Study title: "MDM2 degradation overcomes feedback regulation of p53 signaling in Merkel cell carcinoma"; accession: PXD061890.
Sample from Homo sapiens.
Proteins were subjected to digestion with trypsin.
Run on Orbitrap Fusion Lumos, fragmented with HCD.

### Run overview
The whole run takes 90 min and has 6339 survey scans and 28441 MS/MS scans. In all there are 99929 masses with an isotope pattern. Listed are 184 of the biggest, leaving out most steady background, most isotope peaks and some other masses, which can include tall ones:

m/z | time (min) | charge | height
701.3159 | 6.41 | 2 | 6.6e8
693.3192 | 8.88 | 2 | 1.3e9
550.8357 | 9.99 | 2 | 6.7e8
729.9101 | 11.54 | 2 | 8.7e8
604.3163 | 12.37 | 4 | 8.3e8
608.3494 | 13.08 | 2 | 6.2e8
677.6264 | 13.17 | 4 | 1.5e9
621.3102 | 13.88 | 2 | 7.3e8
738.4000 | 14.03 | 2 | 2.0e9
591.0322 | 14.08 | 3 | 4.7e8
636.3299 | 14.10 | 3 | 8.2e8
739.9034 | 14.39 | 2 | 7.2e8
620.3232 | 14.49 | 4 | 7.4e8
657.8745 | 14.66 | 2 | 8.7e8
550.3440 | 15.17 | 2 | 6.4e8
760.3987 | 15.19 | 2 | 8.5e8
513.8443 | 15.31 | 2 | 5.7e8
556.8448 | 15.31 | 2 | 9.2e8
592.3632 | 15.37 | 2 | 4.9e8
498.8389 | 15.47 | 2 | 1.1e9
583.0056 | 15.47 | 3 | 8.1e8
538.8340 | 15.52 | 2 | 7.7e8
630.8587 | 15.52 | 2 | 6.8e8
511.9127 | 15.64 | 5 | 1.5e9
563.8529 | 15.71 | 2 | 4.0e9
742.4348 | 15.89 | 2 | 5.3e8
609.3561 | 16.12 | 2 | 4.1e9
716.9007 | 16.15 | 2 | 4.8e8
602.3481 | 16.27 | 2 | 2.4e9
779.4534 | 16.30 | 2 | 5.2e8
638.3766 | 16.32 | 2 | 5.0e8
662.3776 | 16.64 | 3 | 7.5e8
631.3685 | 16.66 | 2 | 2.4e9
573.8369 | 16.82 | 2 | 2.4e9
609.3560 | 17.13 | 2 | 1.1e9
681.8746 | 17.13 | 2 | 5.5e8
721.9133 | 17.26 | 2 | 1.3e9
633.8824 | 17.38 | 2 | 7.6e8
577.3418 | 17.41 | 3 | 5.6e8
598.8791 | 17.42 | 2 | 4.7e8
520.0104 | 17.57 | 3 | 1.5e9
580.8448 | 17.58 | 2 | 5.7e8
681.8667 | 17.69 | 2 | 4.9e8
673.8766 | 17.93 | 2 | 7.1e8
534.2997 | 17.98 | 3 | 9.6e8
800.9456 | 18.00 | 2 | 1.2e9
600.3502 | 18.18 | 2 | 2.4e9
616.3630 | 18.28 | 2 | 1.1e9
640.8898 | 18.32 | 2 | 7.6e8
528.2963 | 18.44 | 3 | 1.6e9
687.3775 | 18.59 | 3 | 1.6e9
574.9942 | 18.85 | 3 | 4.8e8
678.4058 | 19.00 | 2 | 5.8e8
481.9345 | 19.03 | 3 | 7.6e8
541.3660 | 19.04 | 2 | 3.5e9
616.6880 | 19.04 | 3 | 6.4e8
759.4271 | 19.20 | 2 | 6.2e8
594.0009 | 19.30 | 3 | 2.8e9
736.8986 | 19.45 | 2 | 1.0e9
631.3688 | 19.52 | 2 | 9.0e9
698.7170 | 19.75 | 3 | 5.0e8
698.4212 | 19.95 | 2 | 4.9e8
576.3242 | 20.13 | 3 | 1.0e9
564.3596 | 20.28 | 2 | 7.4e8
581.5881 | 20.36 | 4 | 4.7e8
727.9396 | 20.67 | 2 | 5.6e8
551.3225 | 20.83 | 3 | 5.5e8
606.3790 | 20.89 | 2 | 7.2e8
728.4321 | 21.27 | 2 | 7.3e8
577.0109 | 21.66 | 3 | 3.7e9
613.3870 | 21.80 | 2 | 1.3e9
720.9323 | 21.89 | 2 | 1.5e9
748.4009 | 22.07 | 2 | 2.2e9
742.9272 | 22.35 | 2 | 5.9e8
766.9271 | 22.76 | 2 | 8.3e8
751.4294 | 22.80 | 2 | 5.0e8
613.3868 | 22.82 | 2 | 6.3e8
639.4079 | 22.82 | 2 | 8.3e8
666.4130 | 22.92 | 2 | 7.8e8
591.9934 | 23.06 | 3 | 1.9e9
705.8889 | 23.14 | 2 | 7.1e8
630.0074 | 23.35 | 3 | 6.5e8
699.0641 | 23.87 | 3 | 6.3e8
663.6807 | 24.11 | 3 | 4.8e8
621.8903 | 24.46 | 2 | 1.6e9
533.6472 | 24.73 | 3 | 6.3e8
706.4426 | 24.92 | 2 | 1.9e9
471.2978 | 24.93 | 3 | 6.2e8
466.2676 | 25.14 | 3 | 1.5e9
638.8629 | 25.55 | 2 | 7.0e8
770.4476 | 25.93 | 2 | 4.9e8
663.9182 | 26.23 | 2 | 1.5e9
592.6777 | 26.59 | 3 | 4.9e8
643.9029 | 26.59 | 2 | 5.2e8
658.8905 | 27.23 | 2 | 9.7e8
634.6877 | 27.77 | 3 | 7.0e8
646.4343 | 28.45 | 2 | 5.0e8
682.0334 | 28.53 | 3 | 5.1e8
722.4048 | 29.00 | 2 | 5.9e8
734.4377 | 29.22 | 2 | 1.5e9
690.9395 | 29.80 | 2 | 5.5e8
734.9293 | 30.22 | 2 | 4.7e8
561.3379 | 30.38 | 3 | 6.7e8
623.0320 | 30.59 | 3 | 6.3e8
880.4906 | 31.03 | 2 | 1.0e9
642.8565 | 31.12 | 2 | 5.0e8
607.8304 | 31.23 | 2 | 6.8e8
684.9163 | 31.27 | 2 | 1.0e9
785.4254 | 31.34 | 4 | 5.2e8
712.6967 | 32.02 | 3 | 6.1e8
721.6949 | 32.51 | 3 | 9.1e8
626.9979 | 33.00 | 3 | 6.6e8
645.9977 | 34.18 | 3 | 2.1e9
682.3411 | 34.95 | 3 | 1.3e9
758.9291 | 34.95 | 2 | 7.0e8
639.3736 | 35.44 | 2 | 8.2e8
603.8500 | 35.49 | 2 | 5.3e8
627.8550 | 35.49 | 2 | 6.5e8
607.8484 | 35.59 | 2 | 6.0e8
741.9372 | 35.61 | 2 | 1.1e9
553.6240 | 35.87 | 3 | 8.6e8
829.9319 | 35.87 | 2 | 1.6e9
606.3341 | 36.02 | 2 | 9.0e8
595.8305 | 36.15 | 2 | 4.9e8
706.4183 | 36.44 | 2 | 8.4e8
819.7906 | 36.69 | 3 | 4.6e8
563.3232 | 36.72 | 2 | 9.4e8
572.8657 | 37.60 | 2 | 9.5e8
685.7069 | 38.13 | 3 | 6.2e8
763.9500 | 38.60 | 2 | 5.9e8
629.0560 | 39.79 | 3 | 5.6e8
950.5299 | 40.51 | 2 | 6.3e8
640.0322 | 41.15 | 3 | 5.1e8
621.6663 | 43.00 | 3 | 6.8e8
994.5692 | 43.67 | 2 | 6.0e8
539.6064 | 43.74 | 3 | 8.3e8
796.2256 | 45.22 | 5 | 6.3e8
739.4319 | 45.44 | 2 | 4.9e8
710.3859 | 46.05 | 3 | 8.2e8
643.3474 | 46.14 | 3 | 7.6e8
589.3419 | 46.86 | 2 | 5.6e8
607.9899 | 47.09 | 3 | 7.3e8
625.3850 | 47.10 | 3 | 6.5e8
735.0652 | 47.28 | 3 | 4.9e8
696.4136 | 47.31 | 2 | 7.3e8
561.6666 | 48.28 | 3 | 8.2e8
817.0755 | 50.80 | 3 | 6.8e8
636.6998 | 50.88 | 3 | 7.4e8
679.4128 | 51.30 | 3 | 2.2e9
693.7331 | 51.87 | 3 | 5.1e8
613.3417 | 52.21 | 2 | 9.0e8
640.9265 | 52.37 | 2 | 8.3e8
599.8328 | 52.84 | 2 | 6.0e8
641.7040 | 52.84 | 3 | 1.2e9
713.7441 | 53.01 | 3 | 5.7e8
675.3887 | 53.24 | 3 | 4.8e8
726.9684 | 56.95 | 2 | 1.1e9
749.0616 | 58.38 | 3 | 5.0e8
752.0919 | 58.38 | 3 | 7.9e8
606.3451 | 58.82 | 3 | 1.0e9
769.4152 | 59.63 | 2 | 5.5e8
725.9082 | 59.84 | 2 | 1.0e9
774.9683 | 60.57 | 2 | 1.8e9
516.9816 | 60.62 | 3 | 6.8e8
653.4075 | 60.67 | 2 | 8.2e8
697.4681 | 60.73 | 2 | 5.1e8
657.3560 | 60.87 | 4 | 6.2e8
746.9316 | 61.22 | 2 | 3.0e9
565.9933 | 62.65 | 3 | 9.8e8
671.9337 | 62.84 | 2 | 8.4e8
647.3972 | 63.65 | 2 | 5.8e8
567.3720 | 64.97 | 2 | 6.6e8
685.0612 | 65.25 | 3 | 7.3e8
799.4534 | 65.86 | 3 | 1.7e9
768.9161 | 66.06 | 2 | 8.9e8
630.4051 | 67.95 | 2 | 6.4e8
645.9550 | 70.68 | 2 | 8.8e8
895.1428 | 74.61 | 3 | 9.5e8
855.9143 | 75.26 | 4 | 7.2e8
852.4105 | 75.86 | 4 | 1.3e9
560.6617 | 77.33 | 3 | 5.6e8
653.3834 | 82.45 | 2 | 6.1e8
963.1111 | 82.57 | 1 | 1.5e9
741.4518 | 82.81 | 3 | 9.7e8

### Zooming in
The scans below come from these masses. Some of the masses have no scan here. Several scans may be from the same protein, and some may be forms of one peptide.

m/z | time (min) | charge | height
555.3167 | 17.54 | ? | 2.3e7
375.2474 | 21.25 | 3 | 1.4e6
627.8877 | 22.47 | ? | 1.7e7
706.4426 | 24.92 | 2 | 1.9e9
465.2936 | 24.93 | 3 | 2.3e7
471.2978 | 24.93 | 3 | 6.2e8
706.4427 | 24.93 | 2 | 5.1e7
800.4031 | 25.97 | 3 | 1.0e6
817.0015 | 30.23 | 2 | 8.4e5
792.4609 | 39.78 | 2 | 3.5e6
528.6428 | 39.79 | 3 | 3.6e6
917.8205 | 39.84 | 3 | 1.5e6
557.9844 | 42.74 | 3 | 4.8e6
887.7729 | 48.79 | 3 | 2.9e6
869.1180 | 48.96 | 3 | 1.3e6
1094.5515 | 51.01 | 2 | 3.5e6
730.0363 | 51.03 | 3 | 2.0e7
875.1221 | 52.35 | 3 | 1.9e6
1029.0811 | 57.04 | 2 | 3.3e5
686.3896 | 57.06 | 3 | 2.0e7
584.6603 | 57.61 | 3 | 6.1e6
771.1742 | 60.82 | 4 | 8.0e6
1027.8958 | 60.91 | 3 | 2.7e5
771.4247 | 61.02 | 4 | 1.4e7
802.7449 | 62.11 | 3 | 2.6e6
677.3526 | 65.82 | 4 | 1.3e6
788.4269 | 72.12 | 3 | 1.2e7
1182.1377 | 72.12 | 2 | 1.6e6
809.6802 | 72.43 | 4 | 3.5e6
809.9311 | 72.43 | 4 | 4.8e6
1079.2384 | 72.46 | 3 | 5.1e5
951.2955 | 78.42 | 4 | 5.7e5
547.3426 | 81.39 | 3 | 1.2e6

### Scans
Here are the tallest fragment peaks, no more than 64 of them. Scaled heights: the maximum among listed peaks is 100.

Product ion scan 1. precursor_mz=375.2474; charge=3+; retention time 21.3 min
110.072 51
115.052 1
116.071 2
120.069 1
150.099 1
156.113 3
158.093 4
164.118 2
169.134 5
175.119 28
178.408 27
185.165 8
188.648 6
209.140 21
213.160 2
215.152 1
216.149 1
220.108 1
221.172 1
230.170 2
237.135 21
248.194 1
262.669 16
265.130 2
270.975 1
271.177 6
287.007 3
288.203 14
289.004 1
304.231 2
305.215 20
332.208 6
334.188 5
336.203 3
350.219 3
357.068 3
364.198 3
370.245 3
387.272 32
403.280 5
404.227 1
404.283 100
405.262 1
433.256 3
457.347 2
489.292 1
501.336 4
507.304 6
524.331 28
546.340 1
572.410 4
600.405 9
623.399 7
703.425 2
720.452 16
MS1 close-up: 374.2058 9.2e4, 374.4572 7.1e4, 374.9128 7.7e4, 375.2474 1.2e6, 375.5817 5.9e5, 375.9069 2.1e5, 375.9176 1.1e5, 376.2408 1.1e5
Ion assignments:
110.072: H immonium
158.093: y1-NH3
175.119: y1
185.165: int VI-CO
209.140: int VH-CO
213.160: int VI
237.135: int VH
262.669: y4(2+)
271.177: y2-NH3
288.203: y2
305.215: intact tag
334.188: int PVH
336.203: int VHV
350.219: int HVI
370.245: y3-NH3
387.272: y3
404.283: b1
433.256: int PVHV
501.336: b2
507.304: y4-NH3
524.331: y4
546.340: int PVHVI
572.410: a3
600.405: b3
623.399: y5
703.425: y6-NH3
720.452: y6
Interpretation: [+304.2071]-VPVHVIR
ID confidence: secure, 99%
From: Polypeptide N-acetylgalactosaminyltransferase 1 (GALNT1, Q10472)

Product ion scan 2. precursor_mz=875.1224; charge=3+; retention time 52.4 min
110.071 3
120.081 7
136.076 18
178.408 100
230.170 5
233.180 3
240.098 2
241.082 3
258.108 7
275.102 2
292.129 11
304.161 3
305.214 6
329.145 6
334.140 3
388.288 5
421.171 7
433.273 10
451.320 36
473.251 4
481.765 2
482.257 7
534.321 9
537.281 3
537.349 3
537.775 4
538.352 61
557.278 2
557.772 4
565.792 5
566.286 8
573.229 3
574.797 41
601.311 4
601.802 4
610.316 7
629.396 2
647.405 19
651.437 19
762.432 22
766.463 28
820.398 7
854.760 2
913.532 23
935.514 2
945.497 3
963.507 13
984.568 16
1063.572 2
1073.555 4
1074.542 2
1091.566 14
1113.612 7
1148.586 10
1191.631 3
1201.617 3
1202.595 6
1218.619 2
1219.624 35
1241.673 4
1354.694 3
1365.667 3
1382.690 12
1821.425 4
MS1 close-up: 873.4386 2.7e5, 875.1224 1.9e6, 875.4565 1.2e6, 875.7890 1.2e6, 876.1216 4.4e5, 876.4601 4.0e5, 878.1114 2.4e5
Ion assignments:
120.081: F immonium
136.076: Y immonium
240.098: int QE-H2O
258.108: int QE
292.129: int YQ
305.214: intact tag
329.145: int QEA
334.140: int AFD
421.171: int YQE
433.273: b1
451.320: y1
534.321: b2
538.352: y2
629.396: b3-H2O
647.405: b3
651.437: y3
762.432: b4
766.463: y4
913.532: y5
935.514: a6
945.497: b6-H2O
963.507: b6
984.568: y6
1063.572: a7
1073.555: b7-H2O
1074.542: b7-NH3
1091.566: b7
1113.612: y7
1148.586: b8
1191.631: a9
1201.617: b9-H2O
1202.595: b9-NH3
1219.624: b9
1241.673: y8
1354.694: a10
1365.667: b10-NH3
1382.690: b10
Interpretation: [+304.2071]-QTIDNSQGAYQEAFDISK[+304.2071]
ID confidence: secure, 99%
From: 14-3-3 protein theta (YWHAQ, P27348)

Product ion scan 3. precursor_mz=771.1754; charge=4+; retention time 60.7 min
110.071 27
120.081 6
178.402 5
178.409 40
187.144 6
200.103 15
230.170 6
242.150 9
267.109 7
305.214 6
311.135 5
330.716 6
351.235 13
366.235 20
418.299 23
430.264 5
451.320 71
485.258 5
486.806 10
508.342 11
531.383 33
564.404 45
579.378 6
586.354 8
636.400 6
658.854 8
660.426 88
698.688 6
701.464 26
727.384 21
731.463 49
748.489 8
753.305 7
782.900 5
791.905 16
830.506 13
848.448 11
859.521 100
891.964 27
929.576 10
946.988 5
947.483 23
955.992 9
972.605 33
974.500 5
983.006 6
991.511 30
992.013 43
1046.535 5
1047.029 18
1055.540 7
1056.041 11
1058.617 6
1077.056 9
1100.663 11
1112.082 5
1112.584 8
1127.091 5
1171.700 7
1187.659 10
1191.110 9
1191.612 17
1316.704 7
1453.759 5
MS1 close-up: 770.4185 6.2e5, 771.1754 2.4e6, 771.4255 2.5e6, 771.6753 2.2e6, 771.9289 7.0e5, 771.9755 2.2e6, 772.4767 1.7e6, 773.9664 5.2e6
Ion assignments:
110.071: H immonium
200.103: int AQ
242.150: int QL
267.109: int EH
305.214: intact tag
351.235: y3(2+)
418.299: b1
451.320: y1
485.258: y9(3+)
531.383: b2
564.404: y2
658.854: y8(2+)
660.426: b3
701.464: y3
727.384: y9(2+)
731.463: b4
782.900: y10-H2O(2+)
791.905: y10(2+)
830.506: y4
848.448: y11(2+)
859.521: b5
891.964: y12(2+)
929.576: y5
946.988: y13-H2O(2+)
947.483: y13-NH3(2+)
955.992: y13(2+)
972.605: b6
983.006: y14-NH3(2+)
991.511: y14(2+)
992.013: y14(2+)+i
1046.535: y15-H2O(2+)
1047.029: y15-NH3(2+)
1055.540: y15(2+)
1056.041: y15(2+)+i
1058.617: y6
1077.056: b16(2+)
1100.663: b7
1112.082: y16(2+)
1112.584: y16(2+)+i
1171.700: b8
1187.659: y7
1191.110: b18(2+)
1191.612: b18(2+)+i
1316.704: y8
1453.759: y9
Interpretation: [+304.2071]-LLEAQLQAQSLEHEEEVEHLK[+304.2071]
ID confidence: secure, 99%
From: Unconventional myosin-Vb (MYO5B, Q9ULV0)

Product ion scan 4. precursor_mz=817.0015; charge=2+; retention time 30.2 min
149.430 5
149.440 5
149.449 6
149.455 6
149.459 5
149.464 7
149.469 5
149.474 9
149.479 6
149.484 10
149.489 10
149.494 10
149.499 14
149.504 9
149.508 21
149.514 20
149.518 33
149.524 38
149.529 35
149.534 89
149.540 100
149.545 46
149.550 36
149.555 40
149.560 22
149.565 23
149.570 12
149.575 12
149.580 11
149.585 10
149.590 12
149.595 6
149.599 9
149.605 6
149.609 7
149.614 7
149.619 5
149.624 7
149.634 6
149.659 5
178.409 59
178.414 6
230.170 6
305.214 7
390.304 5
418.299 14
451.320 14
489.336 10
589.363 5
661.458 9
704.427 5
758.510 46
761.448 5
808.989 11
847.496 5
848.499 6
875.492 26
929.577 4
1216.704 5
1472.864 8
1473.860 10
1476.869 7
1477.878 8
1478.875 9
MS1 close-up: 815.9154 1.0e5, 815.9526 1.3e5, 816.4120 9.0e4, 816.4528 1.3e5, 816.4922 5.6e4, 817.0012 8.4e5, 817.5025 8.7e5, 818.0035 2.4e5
Ion assignments:
305.214: intact tag
390.304: a1
418.299: b1
451.320: y1
489.336: b2
661.458: y3
704.427: b4
758.510: y4
761.448: b5
847.496: a6
875.492: b6
929.577: y6
Interpretation: [+304.2071]-LASQGNPPLK[+304.2071]
ID confidence: probable, 90%
From: Peroxisomal bifunctional enzyme (EHHADH, Q08426)

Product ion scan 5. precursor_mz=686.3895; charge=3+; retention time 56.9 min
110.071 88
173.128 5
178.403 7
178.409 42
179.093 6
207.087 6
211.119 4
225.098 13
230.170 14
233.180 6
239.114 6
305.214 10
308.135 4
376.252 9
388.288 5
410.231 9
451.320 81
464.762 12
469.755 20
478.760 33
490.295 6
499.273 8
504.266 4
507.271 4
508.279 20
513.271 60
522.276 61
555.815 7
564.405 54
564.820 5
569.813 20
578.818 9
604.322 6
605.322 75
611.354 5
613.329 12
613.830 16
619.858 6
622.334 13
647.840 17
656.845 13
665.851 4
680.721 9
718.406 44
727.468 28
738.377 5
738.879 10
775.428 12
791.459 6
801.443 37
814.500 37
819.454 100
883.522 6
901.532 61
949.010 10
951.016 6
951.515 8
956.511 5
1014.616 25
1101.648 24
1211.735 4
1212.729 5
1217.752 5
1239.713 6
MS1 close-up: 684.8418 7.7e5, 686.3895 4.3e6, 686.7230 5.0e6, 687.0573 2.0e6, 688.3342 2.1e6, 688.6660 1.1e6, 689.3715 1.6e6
Ion assignments:
110.071: H immonium
207.087: int HS-H2O
211.119: int TH-CO
225.098: int HS
239.114: int TH
305.214: intact tag
376.252: b1
451.320: y1
469.755: b6-H2O(2+)
478.760: b6(2+)
490.295: b2
513.271: b7-H2O(2+)
522.276: b7(2+)
564.405: y2
569.813: b8-H2O(2+)
578.818: b8(2+)
605.322: b3
613.329: b9-H2O(2+)
613.830: b9-H2O(2+)+i
619.858: y8(2+)
622.334: b9(2+)
656.845: b10-H2O(2+)
665.851: b10(2+)
680.721: prec-NH3(3+)
718.406: b4
727.468: y3
738.377: b11-H2O(2+)
775.428: y11-H2O(2+)
791.459: a5
801.443: b5-H2O
814.500: y4
819.454: b5
883.522: y5-H2O
901.532: y5
956.511: b6
1014.616: y6
1101.648: y7
Interpretation: [+304.2071]-ANDLTHSLSSYLK[+304.2071]
ID confidence: secure, 99%
From: Protein CMSS1 (CMSS1, Q9BQ75)

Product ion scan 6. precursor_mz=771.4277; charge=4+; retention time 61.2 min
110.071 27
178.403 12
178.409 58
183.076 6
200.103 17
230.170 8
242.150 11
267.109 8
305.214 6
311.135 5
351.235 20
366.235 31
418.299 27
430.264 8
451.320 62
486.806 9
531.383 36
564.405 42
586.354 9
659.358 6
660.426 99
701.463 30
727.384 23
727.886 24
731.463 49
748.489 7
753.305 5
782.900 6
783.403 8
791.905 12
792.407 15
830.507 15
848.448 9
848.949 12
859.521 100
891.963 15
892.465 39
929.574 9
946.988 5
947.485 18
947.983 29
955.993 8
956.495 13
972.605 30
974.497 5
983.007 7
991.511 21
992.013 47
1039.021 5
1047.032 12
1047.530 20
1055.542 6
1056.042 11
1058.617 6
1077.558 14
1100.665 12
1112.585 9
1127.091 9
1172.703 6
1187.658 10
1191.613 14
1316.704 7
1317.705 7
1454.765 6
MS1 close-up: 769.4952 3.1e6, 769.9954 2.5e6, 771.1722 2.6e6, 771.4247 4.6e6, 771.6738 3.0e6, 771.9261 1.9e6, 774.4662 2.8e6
Ion assignments:
110.071: H immonium
200.103: int AQ
242.150: int QL
267.109: int EH
305.214: intact tag
351.235: y3(2+)
418.299: b1
451.320: y1
531.383: b2
564.405: y2
660.426: b3
701.463: y3
727.384: y9(2+)
727.886: y9(2+)+i
731.463: b4
782.900: y10-H2O(2+)
783.403: y10-H2O(2+)+i
791.905: y10(2+)
792.407: y10(2+)+i
830.507: y4
848.448: y11(2+)
848.949: y11(2+)+i
859.521: b5
891.963: y12(2+)
892.465: y12(2+)+i
929.574: y5
946.988: y13-H2O(2+)
947.485: y13-NH3(2+)
947.983: y13-NH3(2+)+i
955.993: y13(2+)
956.495: y13(2+)+i
972.605: b6
983.007: y14-NH3(2+)
991.511: y14(2+)
992.013: y14(2+)+i
1047.032: y15-NH3(2+)
1047.530: y15-NH3(2+)+i
1055.542: y15(2+)
1056.042: y15(2+)+i
1058.617: y6
1100.665: b7
1187.658: y7
1316.704: y8
1317.705: y8+i
Interpretation: [+304.2071]-LLEAQLQAQSLEHEEEVEHLK[+304.2071] as its M+1 isotope
ID confidence: secure, 99%
From: Unconventional myosin-Vb (MYO5B, Q9ULV0)

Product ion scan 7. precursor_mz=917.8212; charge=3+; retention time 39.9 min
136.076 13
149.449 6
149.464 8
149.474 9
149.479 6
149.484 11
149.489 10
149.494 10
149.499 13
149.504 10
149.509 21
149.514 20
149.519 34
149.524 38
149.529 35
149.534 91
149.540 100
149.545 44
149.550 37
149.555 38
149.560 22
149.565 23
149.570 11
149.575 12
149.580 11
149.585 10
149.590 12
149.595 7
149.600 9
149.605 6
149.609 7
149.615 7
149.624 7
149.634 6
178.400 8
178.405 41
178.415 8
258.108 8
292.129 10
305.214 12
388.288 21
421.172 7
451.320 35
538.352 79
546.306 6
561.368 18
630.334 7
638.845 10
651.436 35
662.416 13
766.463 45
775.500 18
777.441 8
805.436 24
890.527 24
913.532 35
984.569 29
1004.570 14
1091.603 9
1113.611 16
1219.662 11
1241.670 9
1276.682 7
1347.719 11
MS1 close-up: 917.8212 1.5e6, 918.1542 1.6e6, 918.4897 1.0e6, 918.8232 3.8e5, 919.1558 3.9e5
Compared with scan 2, this peptide measures about 128.10 Da heavier. The peaks in common include scan 2's y1, y2, y3, y4, y5, y6, y7 and y8. Shifted by that mass: that scan's b1 to 561.368 (b2 here), b2 to 662.416 (b3 here), b3 to 775.500 (b4 here), b4 to 890.527 (b5 here), b6 to 1091.603 (b7 here).
Ion assignments:
136.076: Y immonium
292.129: int GAY
305.214: intact tag
421.172: int YQE
451.320: y1
538.352: y2
546.306: b7(2+)
561.368: b2
630.334: b9-NH3(2+)
638.845: b9(2+)
651.436: y3
662.416: b3
766.463: y4
775.500: b4
890.527: b5
913.532: y5
984.569: y6
1004.570: b6
1091.603: b7
1113.611: y7
1219.662: b8
1241.670: y8
1276.682: b9
1347.719: b10
Interpretation: K[+304.2071]QTIDNSQGAYQEAFDISK[+304.2071]
ID confidence: secure, 99%
From: 14-3-3 protein theta (YWHAQ, P27348)

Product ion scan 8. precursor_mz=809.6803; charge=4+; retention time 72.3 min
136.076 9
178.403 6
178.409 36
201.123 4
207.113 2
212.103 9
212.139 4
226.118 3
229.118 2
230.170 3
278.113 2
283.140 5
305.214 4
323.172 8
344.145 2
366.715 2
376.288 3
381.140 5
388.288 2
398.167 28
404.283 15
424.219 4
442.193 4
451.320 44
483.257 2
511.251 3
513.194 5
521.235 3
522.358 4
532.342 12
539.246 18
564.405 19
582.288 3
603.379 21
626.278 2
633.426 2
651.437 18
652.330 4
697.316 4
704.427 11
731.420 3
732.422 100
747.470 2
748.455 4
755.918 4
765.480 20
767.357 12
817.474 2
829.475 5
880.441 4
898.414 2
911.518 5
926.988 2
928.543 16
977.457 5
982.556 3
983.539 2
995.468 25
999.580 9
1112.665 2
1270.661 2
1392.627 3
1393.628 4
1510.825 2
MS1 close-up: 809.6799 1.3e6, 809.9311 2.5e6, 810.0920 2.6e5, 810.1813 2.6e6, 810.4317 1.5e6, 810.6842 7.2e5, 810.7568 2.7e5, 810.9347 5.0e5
Ion assignments:
136.076: Y immonium
201.123: int SL
212.103: int PN
226.118: int PQ
229.118: int DI
278.113: int YN
283.140: int PNA
305.214: intact tag
323.172: int PPQ
344.145: int DID
376.288: a1
398.167: int DPNA
404.283: b1
424.219: int PPQT
442.193: int PQTD
451.320: y1
511.251: int PNADL
532.342: b2
539.246: int PPQTD
564.405: y2
582.288: int PNADLA
603.379: b3
633.426: y3-H2O
651.437: y3
652.330: int PPQTDI
704.427: a4
732.422: b4
747.470: y4-H2O
748.455: y4-NH3
765.480: y4
829.475: b5
911.518: y5-NH3
926.988: y14(2+)
928.543: y5
982.556: y6-NH3
999.580: y6
1112.665: y7
1270.661: b9
Interpretation: [+304.2071]-VQAEPPQTDIDLDPNADLAYNSLK[+304.2071]
ID confidence: secure, 99%
From: Unconventional myosin-Vb (MYO5B, Q9ULV0)

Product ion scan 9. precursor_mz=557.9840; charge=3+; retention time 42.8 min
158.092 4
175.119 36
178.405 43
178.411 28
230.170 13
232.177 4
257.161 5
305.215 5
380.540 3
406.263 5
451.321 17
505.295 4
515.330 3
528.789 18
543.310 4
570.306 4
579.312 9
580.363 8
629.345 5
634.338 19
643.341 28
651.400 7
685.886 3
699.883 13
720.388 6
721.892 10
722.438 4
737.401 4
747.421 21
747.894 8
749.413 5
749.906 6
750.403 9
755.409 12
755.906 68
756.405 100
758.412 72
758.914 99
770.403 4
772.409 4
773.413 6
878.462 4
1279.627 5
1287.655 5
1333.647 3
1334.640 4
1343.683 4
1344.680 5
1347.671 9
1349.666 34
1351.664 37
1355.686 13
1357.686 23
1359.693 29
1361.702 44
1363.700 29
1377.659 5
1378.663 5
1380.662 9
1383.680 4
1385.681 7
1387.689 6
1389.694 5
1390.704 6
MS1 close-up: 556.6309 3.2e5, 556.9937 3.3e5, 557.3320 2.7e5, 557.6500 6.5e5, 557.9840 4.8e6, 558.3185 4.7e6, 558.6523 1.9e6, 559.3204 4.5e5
Ion assignments:
305.215: intact tag
451.321: y1
505.295: b2
580.363: y2
634.338: b3
651.400: y3
722.438: y4
747.421: b4
878.462: b5
Interpretation: [+304.2071]-AEEIMAAAEK[+304.2071] as its M+1 isotope
ID confidence: probable, 90%
From: DNA polymerase zeta catalytic subunit (REV3L, O60673)

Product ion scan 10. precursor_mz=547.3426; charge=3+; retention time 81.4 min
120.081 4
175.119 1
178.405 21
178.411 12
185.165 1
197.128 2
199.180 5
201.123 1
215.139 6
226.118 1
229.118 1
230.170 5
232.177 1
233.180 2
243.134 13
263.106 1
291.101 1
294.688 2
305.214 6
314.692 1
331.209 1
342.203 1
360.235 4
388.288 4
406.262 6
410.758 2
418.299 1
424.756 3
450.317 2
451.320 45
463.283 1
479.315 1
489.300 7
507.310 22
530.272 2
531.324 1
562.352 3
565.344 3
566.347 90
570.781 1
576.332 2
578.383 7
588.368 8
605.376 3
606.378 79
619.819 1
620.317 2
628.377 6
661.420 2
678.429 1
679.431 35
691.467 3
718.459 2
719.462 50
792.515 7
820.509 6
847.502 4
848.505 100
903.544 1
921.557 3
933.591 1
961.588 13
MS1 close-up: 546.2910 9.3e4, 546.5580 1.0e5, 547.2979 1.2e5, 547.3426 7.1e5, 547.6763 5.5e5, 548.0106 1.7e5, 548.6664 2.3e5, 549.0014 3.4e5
Ion assignments:
201.123: int TV
215.139: int LE-CO
229.118: int LD
243.134: int LE
305.214: intact tag
342.203: int VLE
406.262: b1
451.320: y1
479.315: a2
489.300: b2-H2O
507.310: b2
566.347: y2
578.383: a3
588.368: b3-H2O
606.378: b3
661.420: y3-H2O
679.431: y3
691.467: a4
719.462: b4
792.515: y4
820.509: prec(2+)
848.505: b5
903.544: y5-H2O
921.557: y5
933.591: a6
961.588: b6
Interpretation: [+304.2071]-TTVLELLDK[+304.2071]
ID confidence: secure, 99%
From: 14-3-3 protein theta (YWHAQ, P27348)

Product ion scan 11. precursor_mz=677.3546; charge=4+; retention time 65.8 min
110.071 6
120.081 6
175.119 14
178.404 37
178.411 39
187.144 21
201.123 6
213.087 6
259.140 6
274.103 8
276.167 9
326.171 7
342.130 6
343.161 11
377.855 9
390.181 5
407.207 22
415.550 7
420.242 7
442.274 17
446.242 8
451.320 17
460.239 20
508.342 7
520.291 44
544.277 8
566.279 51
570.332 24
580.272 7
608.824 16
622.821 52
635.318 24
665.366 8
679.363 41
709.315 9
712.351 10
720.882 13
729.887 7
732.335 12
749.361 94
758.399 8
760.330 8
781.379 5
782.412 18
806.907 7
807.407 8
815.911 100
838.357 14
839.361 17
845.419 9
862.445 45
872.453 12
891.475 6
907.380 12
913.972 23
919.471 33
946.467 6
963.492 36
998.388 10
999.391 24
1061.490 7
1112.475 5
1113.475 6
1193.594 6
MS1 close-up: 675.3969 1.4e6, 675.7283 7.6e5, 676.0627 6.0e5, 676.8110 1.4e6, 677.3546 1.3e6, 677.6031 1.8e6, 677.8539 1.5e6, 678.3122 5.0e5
Ion assignments:
110.071: H immonium
175.119: y1
213.087: int PD
259.140: y2-NH3
274.103: int TGD
276.167: y2
326.171: int PDL
343.161: int LND
377.855: b7(3+)
390.181: y3-NH3
407.207: y3
415.550: b8(3+)
442.274: b1
460.239: b5(2+)
520.291: y4
544.277: b12(3+)
566.279: b7(2+)
570.332: b2
622.821: b8(2+)
635.318: y5
679.363: b9(2+)
720.882: b10-H2O(2+)
729.887: b10(2+)
732.335: y6-NH3
749.361: y6
758.399: b11(2+)
782.412: b4
806.907: b12-H2O(2+)
807.407: b12-H2O(2+)+i
815.911: b12(2+)
845.419: y7-NH3
862.445: y7
872.453: b13(2+)
891.475: a5
913.972: b14-H2O(2+)
919.471: b5
946.467: y8-NH3
963.492: y8
Interpretation: [+304.2071]-HQPDHPDLLTGDLTLNDIMTR
ID confidence: secure, 99%
From: Nuclear factor related to kappa-B-binding protein (NFRKB, Q6P4R8)

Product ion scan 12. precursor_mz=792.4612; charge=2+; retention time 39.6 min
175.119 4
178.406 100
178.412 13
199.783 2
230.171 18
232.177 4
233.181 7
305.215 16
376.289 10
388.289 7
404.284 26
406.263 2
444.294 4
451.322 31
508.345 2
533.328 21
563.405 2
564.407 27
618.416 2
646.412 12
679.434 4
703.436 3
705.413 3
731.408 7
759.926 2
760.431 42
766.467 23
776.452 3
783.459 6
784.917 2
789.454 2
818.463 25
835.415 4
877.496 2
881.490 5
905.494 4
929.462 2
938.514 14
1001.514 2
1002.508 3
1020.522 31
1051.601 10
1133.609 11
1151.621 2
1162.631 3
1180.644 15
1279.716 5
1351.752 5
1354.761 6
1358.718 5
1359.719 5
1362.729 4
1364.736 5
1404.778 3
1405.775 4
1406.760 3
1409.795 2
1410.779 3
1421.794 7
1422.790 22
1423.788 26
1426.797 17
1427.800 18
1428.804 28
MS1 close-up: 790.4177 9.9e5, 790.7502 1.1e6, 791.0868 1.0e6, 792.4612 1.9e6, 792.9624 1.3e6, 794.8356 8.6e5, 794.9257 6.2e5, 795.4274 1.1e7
Ion assignments:
305.215: intact tag
376.289: a1
404.284: b1
451.322: y1
533.328: b2
564.407: y2
618.416: a3
646.412: b3
679.434: y3
703.436: b4
766.467: y4
783.459: prec-H2O(2+)
818.463: b5
877.496: a6
881.490: y5
905.494: b6
938.514: y6
1002.508: b7-H2O
1020.522: b7
1051.601: y7
1133.609: b8
1162.631: y8-H2O
1180.644: y8
Interpretation: [+304.2071]-VELGDSDLK[+304.2071]
ID confidence: secure, 99%
From: Nuclear factor related to kappa-B-binding protein (NFRKB, Q6P4R8)

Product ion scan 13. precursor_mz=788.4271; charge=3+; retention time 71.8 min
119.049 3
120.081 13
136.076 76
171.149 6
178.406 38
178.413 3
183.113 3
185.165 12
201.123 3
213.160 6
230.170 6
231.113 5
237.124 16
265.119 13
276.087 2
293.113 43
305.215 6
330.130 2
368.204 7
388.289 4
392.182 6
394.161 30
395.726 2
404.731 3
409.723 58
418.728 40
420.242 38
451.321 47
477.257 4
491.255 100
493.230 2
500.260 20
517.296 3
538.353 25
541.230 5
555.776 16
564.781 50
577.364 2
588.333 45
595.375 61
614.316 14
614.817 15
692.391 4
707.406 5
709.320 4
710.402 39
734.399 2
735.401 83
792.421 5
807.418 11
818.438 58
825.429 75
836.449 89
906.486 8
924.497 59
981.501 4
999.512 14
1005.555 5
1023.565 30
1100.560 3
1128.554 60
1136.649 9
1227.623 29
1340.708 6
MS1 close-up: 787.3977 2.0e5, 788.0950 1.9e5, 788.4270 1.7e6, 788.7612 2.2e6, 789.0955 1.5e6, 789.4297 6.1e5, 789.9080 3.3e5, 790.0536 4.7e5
Ion assignments:
120.081: F immonium
136.076: Y immonium
185.165: int VI-CO
213.160: int VI
237.124: int TY-CO
265.119: int TY
293.113: int YE
305.215: intact tag
330.130: int VDD
392.182: int YEV
394.161: int TYE
420.242: b1
451.321: y1
493.230: int TYEV
517.296: b2
538.353: y2
541.230: int FTYE
577.364: y3-H2O
588.333: b3
595.375: y3
692.391: y4-H2O
707.406: a4
709.320: int PAFTYE
710.402: y4
735.401: b4
807.418: y5-H2O
818.438: b5-H2O
825.429: y5
836.449: b5
906.486: y6-H2O
924.497: y6
981.501: b6-H2O
999.512: b6
1005.555: y7-H2O
1023.565: y7
1100.560: a7
1128.554: b7
1136.649: y8
1227.623: b8
1340.708: b9
Interpretation: [+304.2071]-DPAFTYEVIVVDDGSK[+304.2071]
ID confidence: secure, 99%
From: Dolichyl-phosphate beta-glucosyltransferase (ALG5, Q9Y673)

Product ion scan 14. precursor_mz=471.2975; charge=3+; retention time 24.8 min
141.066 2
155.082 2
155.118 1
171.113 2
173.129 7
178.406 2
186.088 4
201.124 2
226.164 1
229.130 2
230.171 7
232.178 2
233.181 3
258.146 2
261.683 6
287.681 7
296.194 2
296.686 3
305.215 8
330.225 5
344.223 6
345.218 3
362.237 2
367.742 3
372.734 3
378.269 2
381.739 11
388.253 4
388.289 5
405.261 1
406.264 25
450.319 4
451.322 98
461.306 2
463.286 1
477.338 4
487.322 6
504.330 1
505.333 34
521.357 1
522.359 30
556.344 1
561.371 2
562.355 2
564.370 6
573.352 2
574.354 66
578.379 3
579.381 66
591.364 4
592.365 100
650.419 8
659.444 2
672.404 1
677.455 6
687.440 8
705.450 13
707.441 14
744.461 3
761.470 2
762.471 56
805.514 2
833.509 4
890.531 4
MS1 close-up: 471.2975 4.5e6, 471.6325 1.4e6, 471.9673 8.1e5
Ion assignments:
171.113: int LG
173.129: int SL-CO
186.088: int GAG
201.124: int SL
226.164: y1(2+)
258.146: int SLG
261.683: y2(2+)
305.215: intact tag
378.269: a1
406.264: b1
451.322: y1
477.338: a2
487.322: b2-H2O
505.333: b2
522.359: y2
561.371: y3-H2O
562.355: y3-NH3
564.370: a3
574.354: b3-H2O
579.381: y3
592.365: b3
650.419: y4
677.455: a4
687.440: b4-H2O
705.450: b4
707.441: y5
744.461: b5-H2O
762.471: b5
805.514: a6
833.509: b6
890.531: b7
Interpretation: [+304.2071]-TVSLGAGAK[+304.2071]
ID confidence: secure, 99%
From: Nucleophosmin (NPM1, P06748)

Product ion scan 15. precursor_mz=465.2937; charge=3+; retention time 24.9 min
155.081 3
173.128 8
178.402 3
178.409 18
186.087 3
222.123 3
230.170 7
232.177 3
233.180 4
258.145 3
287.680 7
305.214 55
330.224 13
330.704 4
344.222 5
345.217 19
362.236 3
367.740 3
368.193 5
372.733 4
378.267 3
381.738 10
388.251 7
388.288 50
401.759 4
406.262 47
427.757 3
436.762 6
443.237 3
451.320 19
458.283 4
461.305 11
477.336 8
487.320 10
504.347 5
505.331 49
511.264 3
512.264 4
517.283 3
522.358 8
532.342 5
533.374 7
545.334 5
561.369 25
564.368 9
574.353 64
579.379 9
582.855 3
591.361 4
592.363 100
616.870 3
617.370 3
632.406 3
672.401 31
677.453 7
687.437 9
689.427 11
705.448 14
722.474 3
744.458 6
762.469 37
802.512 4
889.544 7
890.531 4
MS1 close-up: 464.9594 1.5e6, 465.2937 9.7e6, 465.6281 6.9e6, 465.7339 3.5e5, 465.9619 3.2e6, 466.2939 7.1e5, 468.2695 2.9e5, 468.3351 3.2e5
Ion assignments: -
Interpretation: no reliable match

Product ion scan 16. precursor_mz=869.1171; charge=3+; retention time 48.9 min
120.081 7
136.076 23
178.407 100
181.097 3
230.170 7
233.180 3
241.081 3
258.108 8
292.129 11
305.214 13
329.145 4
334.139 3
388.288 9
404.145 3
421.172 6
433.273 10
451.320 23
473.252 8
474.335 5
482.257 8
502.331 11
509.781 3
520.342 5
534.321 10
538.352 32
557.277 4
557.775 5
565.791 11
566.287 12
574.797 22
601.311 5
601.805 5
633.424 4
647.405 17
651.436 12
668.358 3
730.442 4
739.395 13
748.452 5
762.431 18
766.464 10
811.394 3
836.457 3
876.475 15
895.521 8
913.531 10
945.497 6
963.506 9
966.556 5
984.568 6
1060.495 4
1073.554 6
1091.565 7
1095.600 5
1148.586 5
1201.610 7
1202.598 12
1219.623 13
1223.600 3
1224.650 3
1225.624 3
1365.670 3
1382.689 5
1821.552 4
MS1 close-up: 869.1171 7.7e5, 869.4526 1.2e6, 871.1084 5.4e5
Ion assignments: -
Interpretation: unidentified

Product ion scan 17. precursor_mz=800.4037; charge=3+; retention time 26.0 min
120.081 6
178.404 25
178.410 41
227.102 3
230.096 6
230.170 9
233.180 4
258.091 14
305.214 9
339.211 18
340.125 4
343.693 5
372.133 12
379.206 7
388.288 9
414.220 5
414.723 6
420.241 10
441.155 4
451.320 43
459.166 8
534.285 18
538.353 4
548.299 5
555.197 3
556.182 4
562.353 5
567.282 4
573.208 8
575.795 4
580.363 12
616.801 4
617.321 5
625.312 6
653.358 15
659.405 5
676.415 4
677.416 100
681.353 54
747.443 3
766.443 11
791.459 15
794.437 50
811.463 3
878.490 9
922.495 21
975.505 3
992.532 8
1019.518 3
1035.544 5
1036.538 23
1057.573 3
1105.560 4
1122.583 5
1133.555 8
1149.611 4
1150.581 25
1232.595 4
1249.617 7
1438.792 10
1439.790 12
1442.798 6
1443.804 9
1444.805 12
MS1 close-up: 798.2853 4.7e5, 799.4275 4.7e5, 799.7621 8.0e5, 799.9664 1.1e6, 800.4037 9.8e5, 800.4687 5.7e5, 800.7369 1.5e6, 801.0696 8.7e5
Ion assignments:
120.081: F immonium
227.102: int PE
230.096: int PC[+57.0215]-CO
258.091: int PC[+57.0215]
305.214: intact tag
339.211: y3(2+)
372.133: int NPC[+57.0215]
420.241: b1
451.320: y1
459.166: int PC[+57.0215]NS
534.285: b2
562.353: y2-H2O
573.208: int PC[+57.0215]NSN
580.363: y2
616.801: y8-NH3(2+)
625.312: y8(2+)
653.358: a3
659.405: y3-H2O
677.416: y3
681.353: b3
766.443: a4
791.459: y4
794.437: b4
878.490: y5
922.495: b5
975.505: y6-NH3
992.532: y6
1019.518: b6-NH3
1036.538: b6
1122.583: a7
1133.555: b7-NH3
1150.581: b7
1232.595: y8-NH3
1249.617: y8
Interpretation: [+304.2071]-DNFIQNNPC[+57.0215]NSNPEK[+304.2071]
ID confidence: secure, 99%
From: DNA polymerase zeta catalytic subunit (REV3L, O60673)

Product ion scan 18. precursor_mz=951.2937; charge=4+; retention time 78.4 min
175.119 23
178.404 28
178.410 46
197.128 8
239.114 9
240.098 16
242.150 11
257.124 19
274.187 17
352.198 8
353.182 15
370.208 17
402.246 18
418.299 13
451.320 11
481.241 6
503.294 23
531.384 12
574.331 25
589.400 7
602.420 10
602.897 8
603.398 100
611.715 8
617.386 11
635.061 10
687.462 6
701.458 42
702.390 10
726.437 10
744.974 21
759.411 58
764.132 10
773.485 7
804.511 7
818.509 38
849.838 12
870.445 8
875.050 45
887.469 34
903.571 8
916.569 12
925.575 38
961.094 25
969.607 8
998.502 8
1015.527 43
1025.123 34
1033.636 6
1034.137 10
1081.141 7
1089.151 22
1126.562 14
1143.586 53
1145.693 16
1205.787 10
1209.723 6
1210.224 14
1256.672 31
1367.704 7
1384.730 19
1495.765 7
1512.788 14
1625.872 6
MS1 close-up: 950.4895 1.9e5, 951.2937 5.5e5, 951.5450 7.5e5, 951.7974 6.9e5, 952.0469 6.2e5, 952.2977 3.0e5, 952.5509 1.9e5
Ion assignments:
175.119: y1
197.128: int PV
242.150: int QL
257.124: int QQ
274.187: y2
370.208: int QQL
402.246: y3
418.299: b1
503.294: y4
531.384: b2
574.331: y5
602.420: b3
603.398: b6(2+)
701.458: b8(2+)
702.390: y6
744.974: b9(2+)
759.411: y7
773.485: b5
818.509: b10(2+)
870.445: y8-NH3
875.050: b11(2+)
887.469: y8
916.569: b12-H2O(2+)
925.575: b12(2+)
961.094: b13(2+)
998.502: y9-NH3
1015.527: y9
1025.123: b14(2+)
1089.151: b15(2+)
1126.562: y10-NH3
1143.586: y10
1145.693: b16(2+)
1205.787: b6
1209.723: b17(2+)
1210.224: b17(2+)+i
1256.672: y11
1367.704: y12-NH3
1384.730: y12
1495.765: y13-NH3
1512.788: y13
1625.872: y14
Interpretation: [+304.2071]-LIAGNK[+304.2071]PVSFLTAQQLQQLQQQGQATQVR
ID confidence: secure, 99%
From: Nuclear factor related to kappa-B-binding protein (NFRKB, Q6P4R8)

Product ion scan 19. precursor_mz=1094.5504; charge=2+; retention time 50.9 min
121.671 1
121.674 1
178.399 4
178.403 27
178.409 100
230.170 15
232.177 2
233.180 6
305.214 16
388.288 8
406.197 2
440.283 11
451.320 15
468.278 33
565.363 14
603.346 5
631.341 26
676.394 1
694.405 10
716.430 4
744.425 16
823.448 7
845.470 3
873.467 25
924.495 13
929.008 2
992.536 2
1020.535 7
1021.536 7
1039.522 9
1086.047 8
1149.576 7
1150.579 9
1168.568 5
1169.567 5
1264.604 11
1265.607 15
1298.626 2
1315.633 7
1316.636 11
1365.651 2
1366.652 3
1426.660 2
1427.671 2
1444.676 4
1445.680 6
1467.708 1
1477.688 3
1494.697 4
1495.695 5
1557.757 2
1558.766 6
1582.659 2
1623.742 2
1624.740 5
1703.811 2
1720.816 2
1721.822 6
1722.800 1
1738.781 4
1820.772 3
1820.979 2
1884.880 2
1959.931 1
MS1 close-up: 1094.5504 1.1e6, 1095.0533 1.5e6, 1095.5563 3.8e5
Ion assignments:
305.214: intact tag
406.197: int YLE
440.283: a1
451.320: y1
468.278: b1
565.363: y2
603.346: a2
631.341: b2
676.394: y3-H2O
694.405: y3
716.430: a3
744.425: b3
823.448: y4
845.470: a4
873.467: b4
924.495: y5
992.536: a5
1020.535: b5
1021.536: b5+i
1039.522: y6
1086.047: prec-NH3(2+)
1149.576: b6
1150.579: b6+i
1168.568: y7
1169.567: y7+i
1264.604: b7
1265.607: b7+i
1315.633: y8
1316.636: y8+i
1365.651: b8
1426.660: y9-H2O
1427.671: y9-H2O+i
1444.676: y9
1445.680: y9+i
1494.697: b9
1495.695: b9+i
1557.757: y10
1623.742: b10
1703.811: y11-NH3
1720.816: y11
Interpretation: [+304.2071]-YYLEFEDTEENK[+304.2071]
ID confidence: secure, 99%
From: ADP-ribosylation factor-like protein 2-binding protein (ARL2BP, Q9Y2Y0)

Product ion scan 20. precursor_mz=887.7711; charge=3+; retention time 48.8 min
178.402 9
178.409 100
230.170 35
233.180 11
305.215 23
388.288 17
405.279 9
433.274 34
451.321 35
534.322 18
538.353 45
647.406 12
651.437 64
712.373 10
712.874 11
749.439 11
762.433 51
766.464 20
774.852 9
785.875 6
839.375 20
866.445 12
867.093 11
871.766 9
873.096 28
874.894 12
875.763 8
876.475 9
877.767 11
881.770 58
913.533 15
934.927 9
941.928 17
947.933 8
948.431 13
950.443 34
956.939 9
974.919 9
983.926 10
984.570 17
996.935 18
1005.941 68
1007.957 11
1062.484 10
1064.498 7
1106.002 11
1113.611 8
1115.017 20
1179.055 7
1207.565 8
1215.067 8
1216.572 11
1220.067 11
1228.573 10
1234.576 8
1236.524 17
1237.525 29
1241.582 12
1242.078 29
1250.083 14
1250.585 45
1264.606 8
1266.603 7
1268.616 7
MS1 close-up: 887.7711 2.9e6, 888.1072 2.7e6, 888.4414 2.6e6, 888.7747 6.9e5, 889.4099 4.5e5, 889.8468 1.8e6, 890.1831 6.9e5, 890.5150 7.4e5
Against scan 2, this peptide measures about 37.95 Da heavier. The peaks in common include scan 2's b3, b4, y1, y2, y3, y4, y5 and y6.
Ion assignments:
305.215: intact tag
405.279: a1
433.274: b1
451.321: y1
534.322: b2
538.353: y2
647.406: b3
651.437: y3
749.439: y4-NH3
762.433: b4
766.464: y4
785.875: y11(2+)
876.475: b5
881.770: prec-H2O(3+)
913.533: y5
941.928: y14-NH3(2+)
950.443: y14(2+)
984.570: y6
1007.957: y15(2+)
1064.498: y16(2+)
1115.017: y17(2+)
Interpretation: [+304.2071]-QTIDNSQGAYQEAFDISK[+304.2071] and a calcium ion in place of two protons (+37.947 Da), position not fixed by the fragments
ID confidence: probable, 90%
From: 14-3-3 protein theta (YWHAQ, P27348)

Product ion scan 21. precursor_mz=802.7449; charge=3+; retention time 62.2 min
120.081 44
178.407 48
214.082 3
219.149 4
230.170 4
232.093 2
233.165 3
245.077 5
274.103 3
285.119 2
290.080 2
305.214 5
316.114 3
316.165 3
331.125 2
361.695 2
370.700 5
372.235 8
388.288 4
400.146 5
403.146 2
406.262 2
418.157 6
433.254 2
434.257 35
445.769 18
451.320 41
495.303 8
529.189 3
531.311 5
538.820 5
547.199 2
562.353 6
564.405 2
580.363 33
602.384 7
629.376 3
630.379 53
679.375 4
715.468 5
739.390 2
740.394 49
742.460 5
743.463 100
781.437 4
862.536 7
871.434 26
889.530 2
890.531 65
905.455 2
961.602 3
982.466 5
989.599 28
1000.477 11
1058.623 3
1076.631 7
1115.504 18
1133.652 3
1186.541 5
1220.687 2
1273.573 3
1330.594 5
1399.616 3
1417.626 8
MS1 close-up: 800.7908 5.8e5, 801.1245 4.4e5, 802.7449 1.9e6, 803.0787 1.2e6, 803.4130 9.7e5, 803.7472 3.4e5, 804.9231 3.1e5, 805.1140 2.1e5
Ion assignments:
120.081: F immonium
214.082: int SGS-H2O
232.093: int SGS
245.077: int DE
274.103: int SAD
290.080: int C[+57.0215]E
305.214: intact tag
316.114: int ADE
331.125: int GSAD
361.695: y3-H2O(2+)
370.700: y3(2+)
403.146: int SADE
406.262: a1
434.257: b1
451.320: y1
531.311: b2
562.353: y2-H2O
580.363: y2
602.384: a3
630.379: b3
715.468: a4
740.394: y3
743.463: b4
862.536: a5
871.434: y4
890.531: b5
961.602: a6
982.466: y5-H2O
989.599: b6
1000.477: y5
1058.623: b7-H2O
1076.631: b7
1115.504: y6
1133.652: b8
1186.541: y7
1220.687: b9
1273.573: y8
1330.594: y9
1399.616: y10-H2O
1417.626: y10
Interpretation: [+304.2071]-EPVLFVSGSADEMC[+57.0215]EK[+304.2071]
ID confidence: secure, 99%
From: Testis-expressed protein 30 (TEX30, Q5JUR7)

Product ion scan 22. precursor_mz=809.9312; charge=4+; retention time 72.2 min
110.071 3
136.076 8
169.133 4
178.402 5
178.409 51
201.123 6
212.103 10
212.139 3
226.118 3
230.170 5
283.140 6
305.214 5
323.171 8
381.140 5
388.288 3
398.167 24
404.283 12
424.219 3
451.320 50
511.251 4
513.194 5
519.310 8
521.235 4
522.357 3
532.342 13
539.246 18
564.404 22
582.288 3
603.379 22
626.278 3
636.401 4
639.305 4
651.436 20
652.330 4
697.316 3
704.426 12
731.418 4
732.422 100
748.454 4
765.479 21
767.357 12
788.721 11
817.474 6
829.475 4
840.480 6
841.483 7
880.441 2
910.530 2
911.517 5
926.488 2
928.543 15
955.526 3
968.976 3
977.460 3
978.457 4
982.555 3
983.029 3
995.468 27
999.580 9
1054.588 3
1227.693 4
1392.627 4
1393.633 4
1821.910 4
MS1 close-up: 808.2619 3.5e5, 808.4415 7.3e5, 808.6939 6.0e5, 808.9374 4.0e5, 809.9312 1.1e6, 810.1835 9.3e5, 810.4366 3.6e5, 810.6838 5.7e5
Ion assignments:
136.076: Y immonium
201.123: int SL
212.103: int PN
226.118: int PQ
283.140: int PNA
305.214: intact tag
323.171: int PPQ
398.167: int DPNA
404.283: b1
424.219: int PPQT
451.320: y1
511.251: int PNADL
532.342: b2
539.246: int PPQTD
564.404: y2
582.288: int PNADLA
603.379: b3
651.436: y3
652.330: int PPQTDI
704.426: a4
732.422: b4
748.454: y4-NH3
765.479: y4
829.475: b5
910.530: y5-H2O
911.517: y5-NH3
928.543: y5
982.555: y6-NH3
999.580: y6
1054.588: b7
1227.693: y8
Interpretation: [+304.2071]-VQAEPPQTDIDLDPNADLAYNSLK[+304.2071] as its M+1 isotope
ID confidence: secure, 99%
From: Unconventional myosin-Vb (MYO5B, Q9ULV0)

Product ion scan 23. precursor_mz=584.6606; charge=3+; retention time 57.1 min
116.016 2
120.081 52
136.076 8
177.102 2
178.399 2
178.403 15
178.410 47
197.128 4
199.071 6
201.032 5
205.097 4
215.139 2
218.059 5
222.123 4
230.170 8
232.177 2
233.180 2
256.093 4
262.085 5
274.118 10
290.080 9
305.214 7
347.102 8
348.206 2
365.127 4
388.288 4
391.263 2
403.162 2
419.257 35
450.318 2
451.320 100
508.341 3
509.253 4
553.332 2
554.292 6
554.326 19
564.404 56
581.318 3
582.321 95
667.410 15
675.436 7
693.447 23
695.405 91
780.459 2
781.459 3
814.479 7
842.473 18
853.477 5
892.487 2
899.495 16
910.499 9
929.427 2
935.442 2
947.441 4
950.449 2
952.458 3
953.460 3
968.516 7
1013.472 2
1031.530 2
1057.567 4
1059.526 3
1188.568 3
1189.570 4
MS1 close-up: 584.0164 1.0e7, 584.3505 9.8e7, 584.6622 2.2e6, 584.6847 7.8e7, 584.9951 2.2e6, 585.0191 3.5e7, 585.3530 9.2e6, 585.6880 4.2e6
Ion assignments:
120.081: F immonium
136.076: Y immonium
177.102: int FG-CO
205.097: int FG
218.059: int GC[+57.0215]
262.085: int C[+57.0215]E-CO
290.080: int C[+57.0215]E
305.214: intact tag
347.102: int GC[+57.0215]E
365.127: int FGC[+57.0215]
391.263: a1
403.162: int C[+57.0215]EL
419.257: b1
451.320: y1
554.326: a2
564.404: y2
582.321: b2
667.410: a3
675.436: y3-H2O
693.447: y3
695.405: b3
814.479: a4
842.473: b4
853.477: y4
892.487: y5-H2O
899.495: b5
910.499: y5
1031.530: a6
1057.567: y6
1059.526: b6
1188.568: b7
Interpretation: [+304.2071]-NYLFGC[+57.0215]ELK[+304.2071]
ID confidence: secure, 99%
From: Nucleophosmin (NPM1, P06748)

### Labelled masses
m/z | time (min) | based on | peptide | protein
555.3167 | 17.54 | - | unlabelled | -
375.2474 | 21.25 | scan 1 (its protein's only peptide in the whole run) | [+304.2071]-VPVHVIR | GALNT1 (rests on one peptide)
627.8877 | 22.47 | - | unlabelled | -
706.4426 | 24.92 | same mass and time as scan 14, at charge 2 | [+304.2071]-TVSLGAGAK[+304.2071] | NPM1
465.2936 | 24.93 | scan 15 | unlabelled | -
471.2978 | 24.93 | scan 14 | [+304.2071]-TVSLGAGAK[+304.2071] | NPM1
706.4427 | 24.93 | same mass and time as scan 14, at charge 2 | [+304.2071]-TVSLGAGAK[+304.2071] | NPM1
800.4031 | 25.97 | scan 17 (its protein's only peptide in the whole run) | [+304.2071]-DNFIQNNPC[+57.0215]NSNPEK[+304.2071] | REV3L (rests on one peptide)
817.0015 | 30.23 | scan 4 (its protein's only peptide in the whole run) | [+304.2071]-LASQGNPPLK[+304.2071] | EHHADH (rests on one peptide)
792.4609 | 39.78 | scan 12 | [+304.2071]-VELGDSDLK[+304.2071] | NFRKB
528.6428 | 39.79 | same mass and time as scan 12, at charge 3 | [+304.2071]-VELGDSDLK[+304.2071] | NFRKB
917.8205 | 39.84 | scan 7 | K[+304.2071]QTIDNSQGAYQEAFDISK[+304.2071] | YWHAQ
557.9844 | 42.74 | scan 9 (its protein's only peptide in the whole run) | [+304.2071]-AEEIMAAAEK[+304.2071] as its M+1 isotope | REV3L (rests on one peptide)
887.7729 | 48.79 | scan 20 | [+304.2071]-QTIDNSQGAYQEAFDISK[+304.2071], carrying a calcium ion in place of two protons (+37.947 Da) at an undetermined site | YWHAQ
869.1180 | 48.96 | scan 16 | unlabelled | -
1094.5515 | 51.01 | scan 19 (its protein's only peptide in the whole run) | [+304.2071]-YYLEFEDTEENK[+304.2071] | ARL2BP (rests on one peptide)
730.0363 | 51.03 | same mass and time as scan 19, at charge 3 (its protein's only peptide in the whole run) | [+304.2071]-YYLEFEDTEENK[+304.2071] | ARL2BP (rests on one peptide)
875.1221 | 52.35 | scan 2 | [+304.2071]-QTIDNSQGAYQEAFDISK[+304.2071] | YWHAQ
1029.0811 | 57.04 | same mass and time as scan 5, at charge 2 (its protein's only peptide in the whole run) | [+304.2071]-ANDLTHSLSSYLK[+304.2071] | CMSS1 (rests on one peptide)
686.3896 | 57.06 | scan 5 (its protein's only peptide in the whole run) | [+304.2071]-ANDLTHSLSSYLK[+304.2071] | CMSS1 (rests on one peptide)
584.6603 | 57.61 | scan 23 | [+304.2071]-NYLFGC[+57.0215]ELK[+304.2071] | NPM1
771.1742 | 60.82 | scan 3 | [+304.2071]-LLEAQLQAQSLEHEEEVEHLK[+304.2071] | MYO5B
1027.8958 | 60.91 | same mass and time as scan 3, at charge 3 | [+304.2071]-LLEAQLQAQSLEHEEEVEHLK[+304.2071] | MYO5B
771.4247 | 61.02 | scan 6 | [+304.2071]-LLEAQLQAQSLEHEEEVEHLK[+304.2071] as its M+1 isotope | MYO5B
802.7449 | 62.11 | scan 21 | [+304.2071]-EPVLFVSGSADEMC[+57.0215]EK[+304.2071] | TEX30
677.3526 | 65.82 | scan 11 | [+304.2071]-HQPDHPDLLTGDLTLNDIMTR | NFRKB
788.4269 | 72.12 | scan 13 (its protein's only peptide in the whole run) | [+304.2071]-DPAFTYEVIVVDDGSK[+304.2071] | ALG5 (rests on one peptide)
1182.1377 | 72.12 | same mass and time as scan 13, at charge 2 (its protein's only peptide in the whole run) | [+304.2071]-DPAFTYEVIVVDDGSK[+304.2071] | ALG5 (rests on one peptide)
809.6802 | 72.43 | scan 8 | [+304.2071]-VQAEPPQTDIDLDPNADLAYNSLK[+304.2071] | MYO5B
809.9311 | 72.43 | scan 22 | [+304.2071]-VQAEPPQTDIDLDPNADLAYNSLK[+304.2071] as its M+1 isotope | MYO5B
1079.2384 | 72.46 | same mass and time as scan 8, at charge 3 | [+304.2071]-VQAEPPQTDIDLDPNADLAYNSLK[+304.2071] | MYO5B
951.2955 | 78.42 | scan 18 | [+304.2071]-LIAGNK[+304.2071]PVSFLTAQQLQQLQQQGQATQVR | NFRKB
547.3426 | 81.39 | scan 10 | [+304.2071]-TTVLELLDK[+304.2071] | YWHAQ

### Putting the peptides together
- Scans 2, 7, 10 and 20: 3 peptides of 14-3-3 protein theta (YWHAQ, P27348). These scans cover residues 95-103 and 139-157 of its 245 residues.
- Scans 3, 6, 8 and 22: 2 peptides of Unconventional myosin-Vb (MYO5B, Q9ULV0). These scans cover residues 1178-1201 and 1342-1362 of its 1848 residues.
- Scans 9 and 17: 2 peptides of DNA polymerase zeta catalytic subunit (REV3L, O60673). These scans cover residues 855-869 and 1136-1145 of its 3130 residues.
- Scans 11, 12 and 18: 3 peptides of Nuclear factor related to kappa-B-binding protein (NFRKB, Q6P4R8). These scans cover residues 250-258, 270-290 and 1232-1260 of its 1299 residues.
- Scans 14 and 23: 2 peptides of Nucleophosmin (NPM1, P06748). These scans cover residues 16-24 and 46-54 of its 294 residues.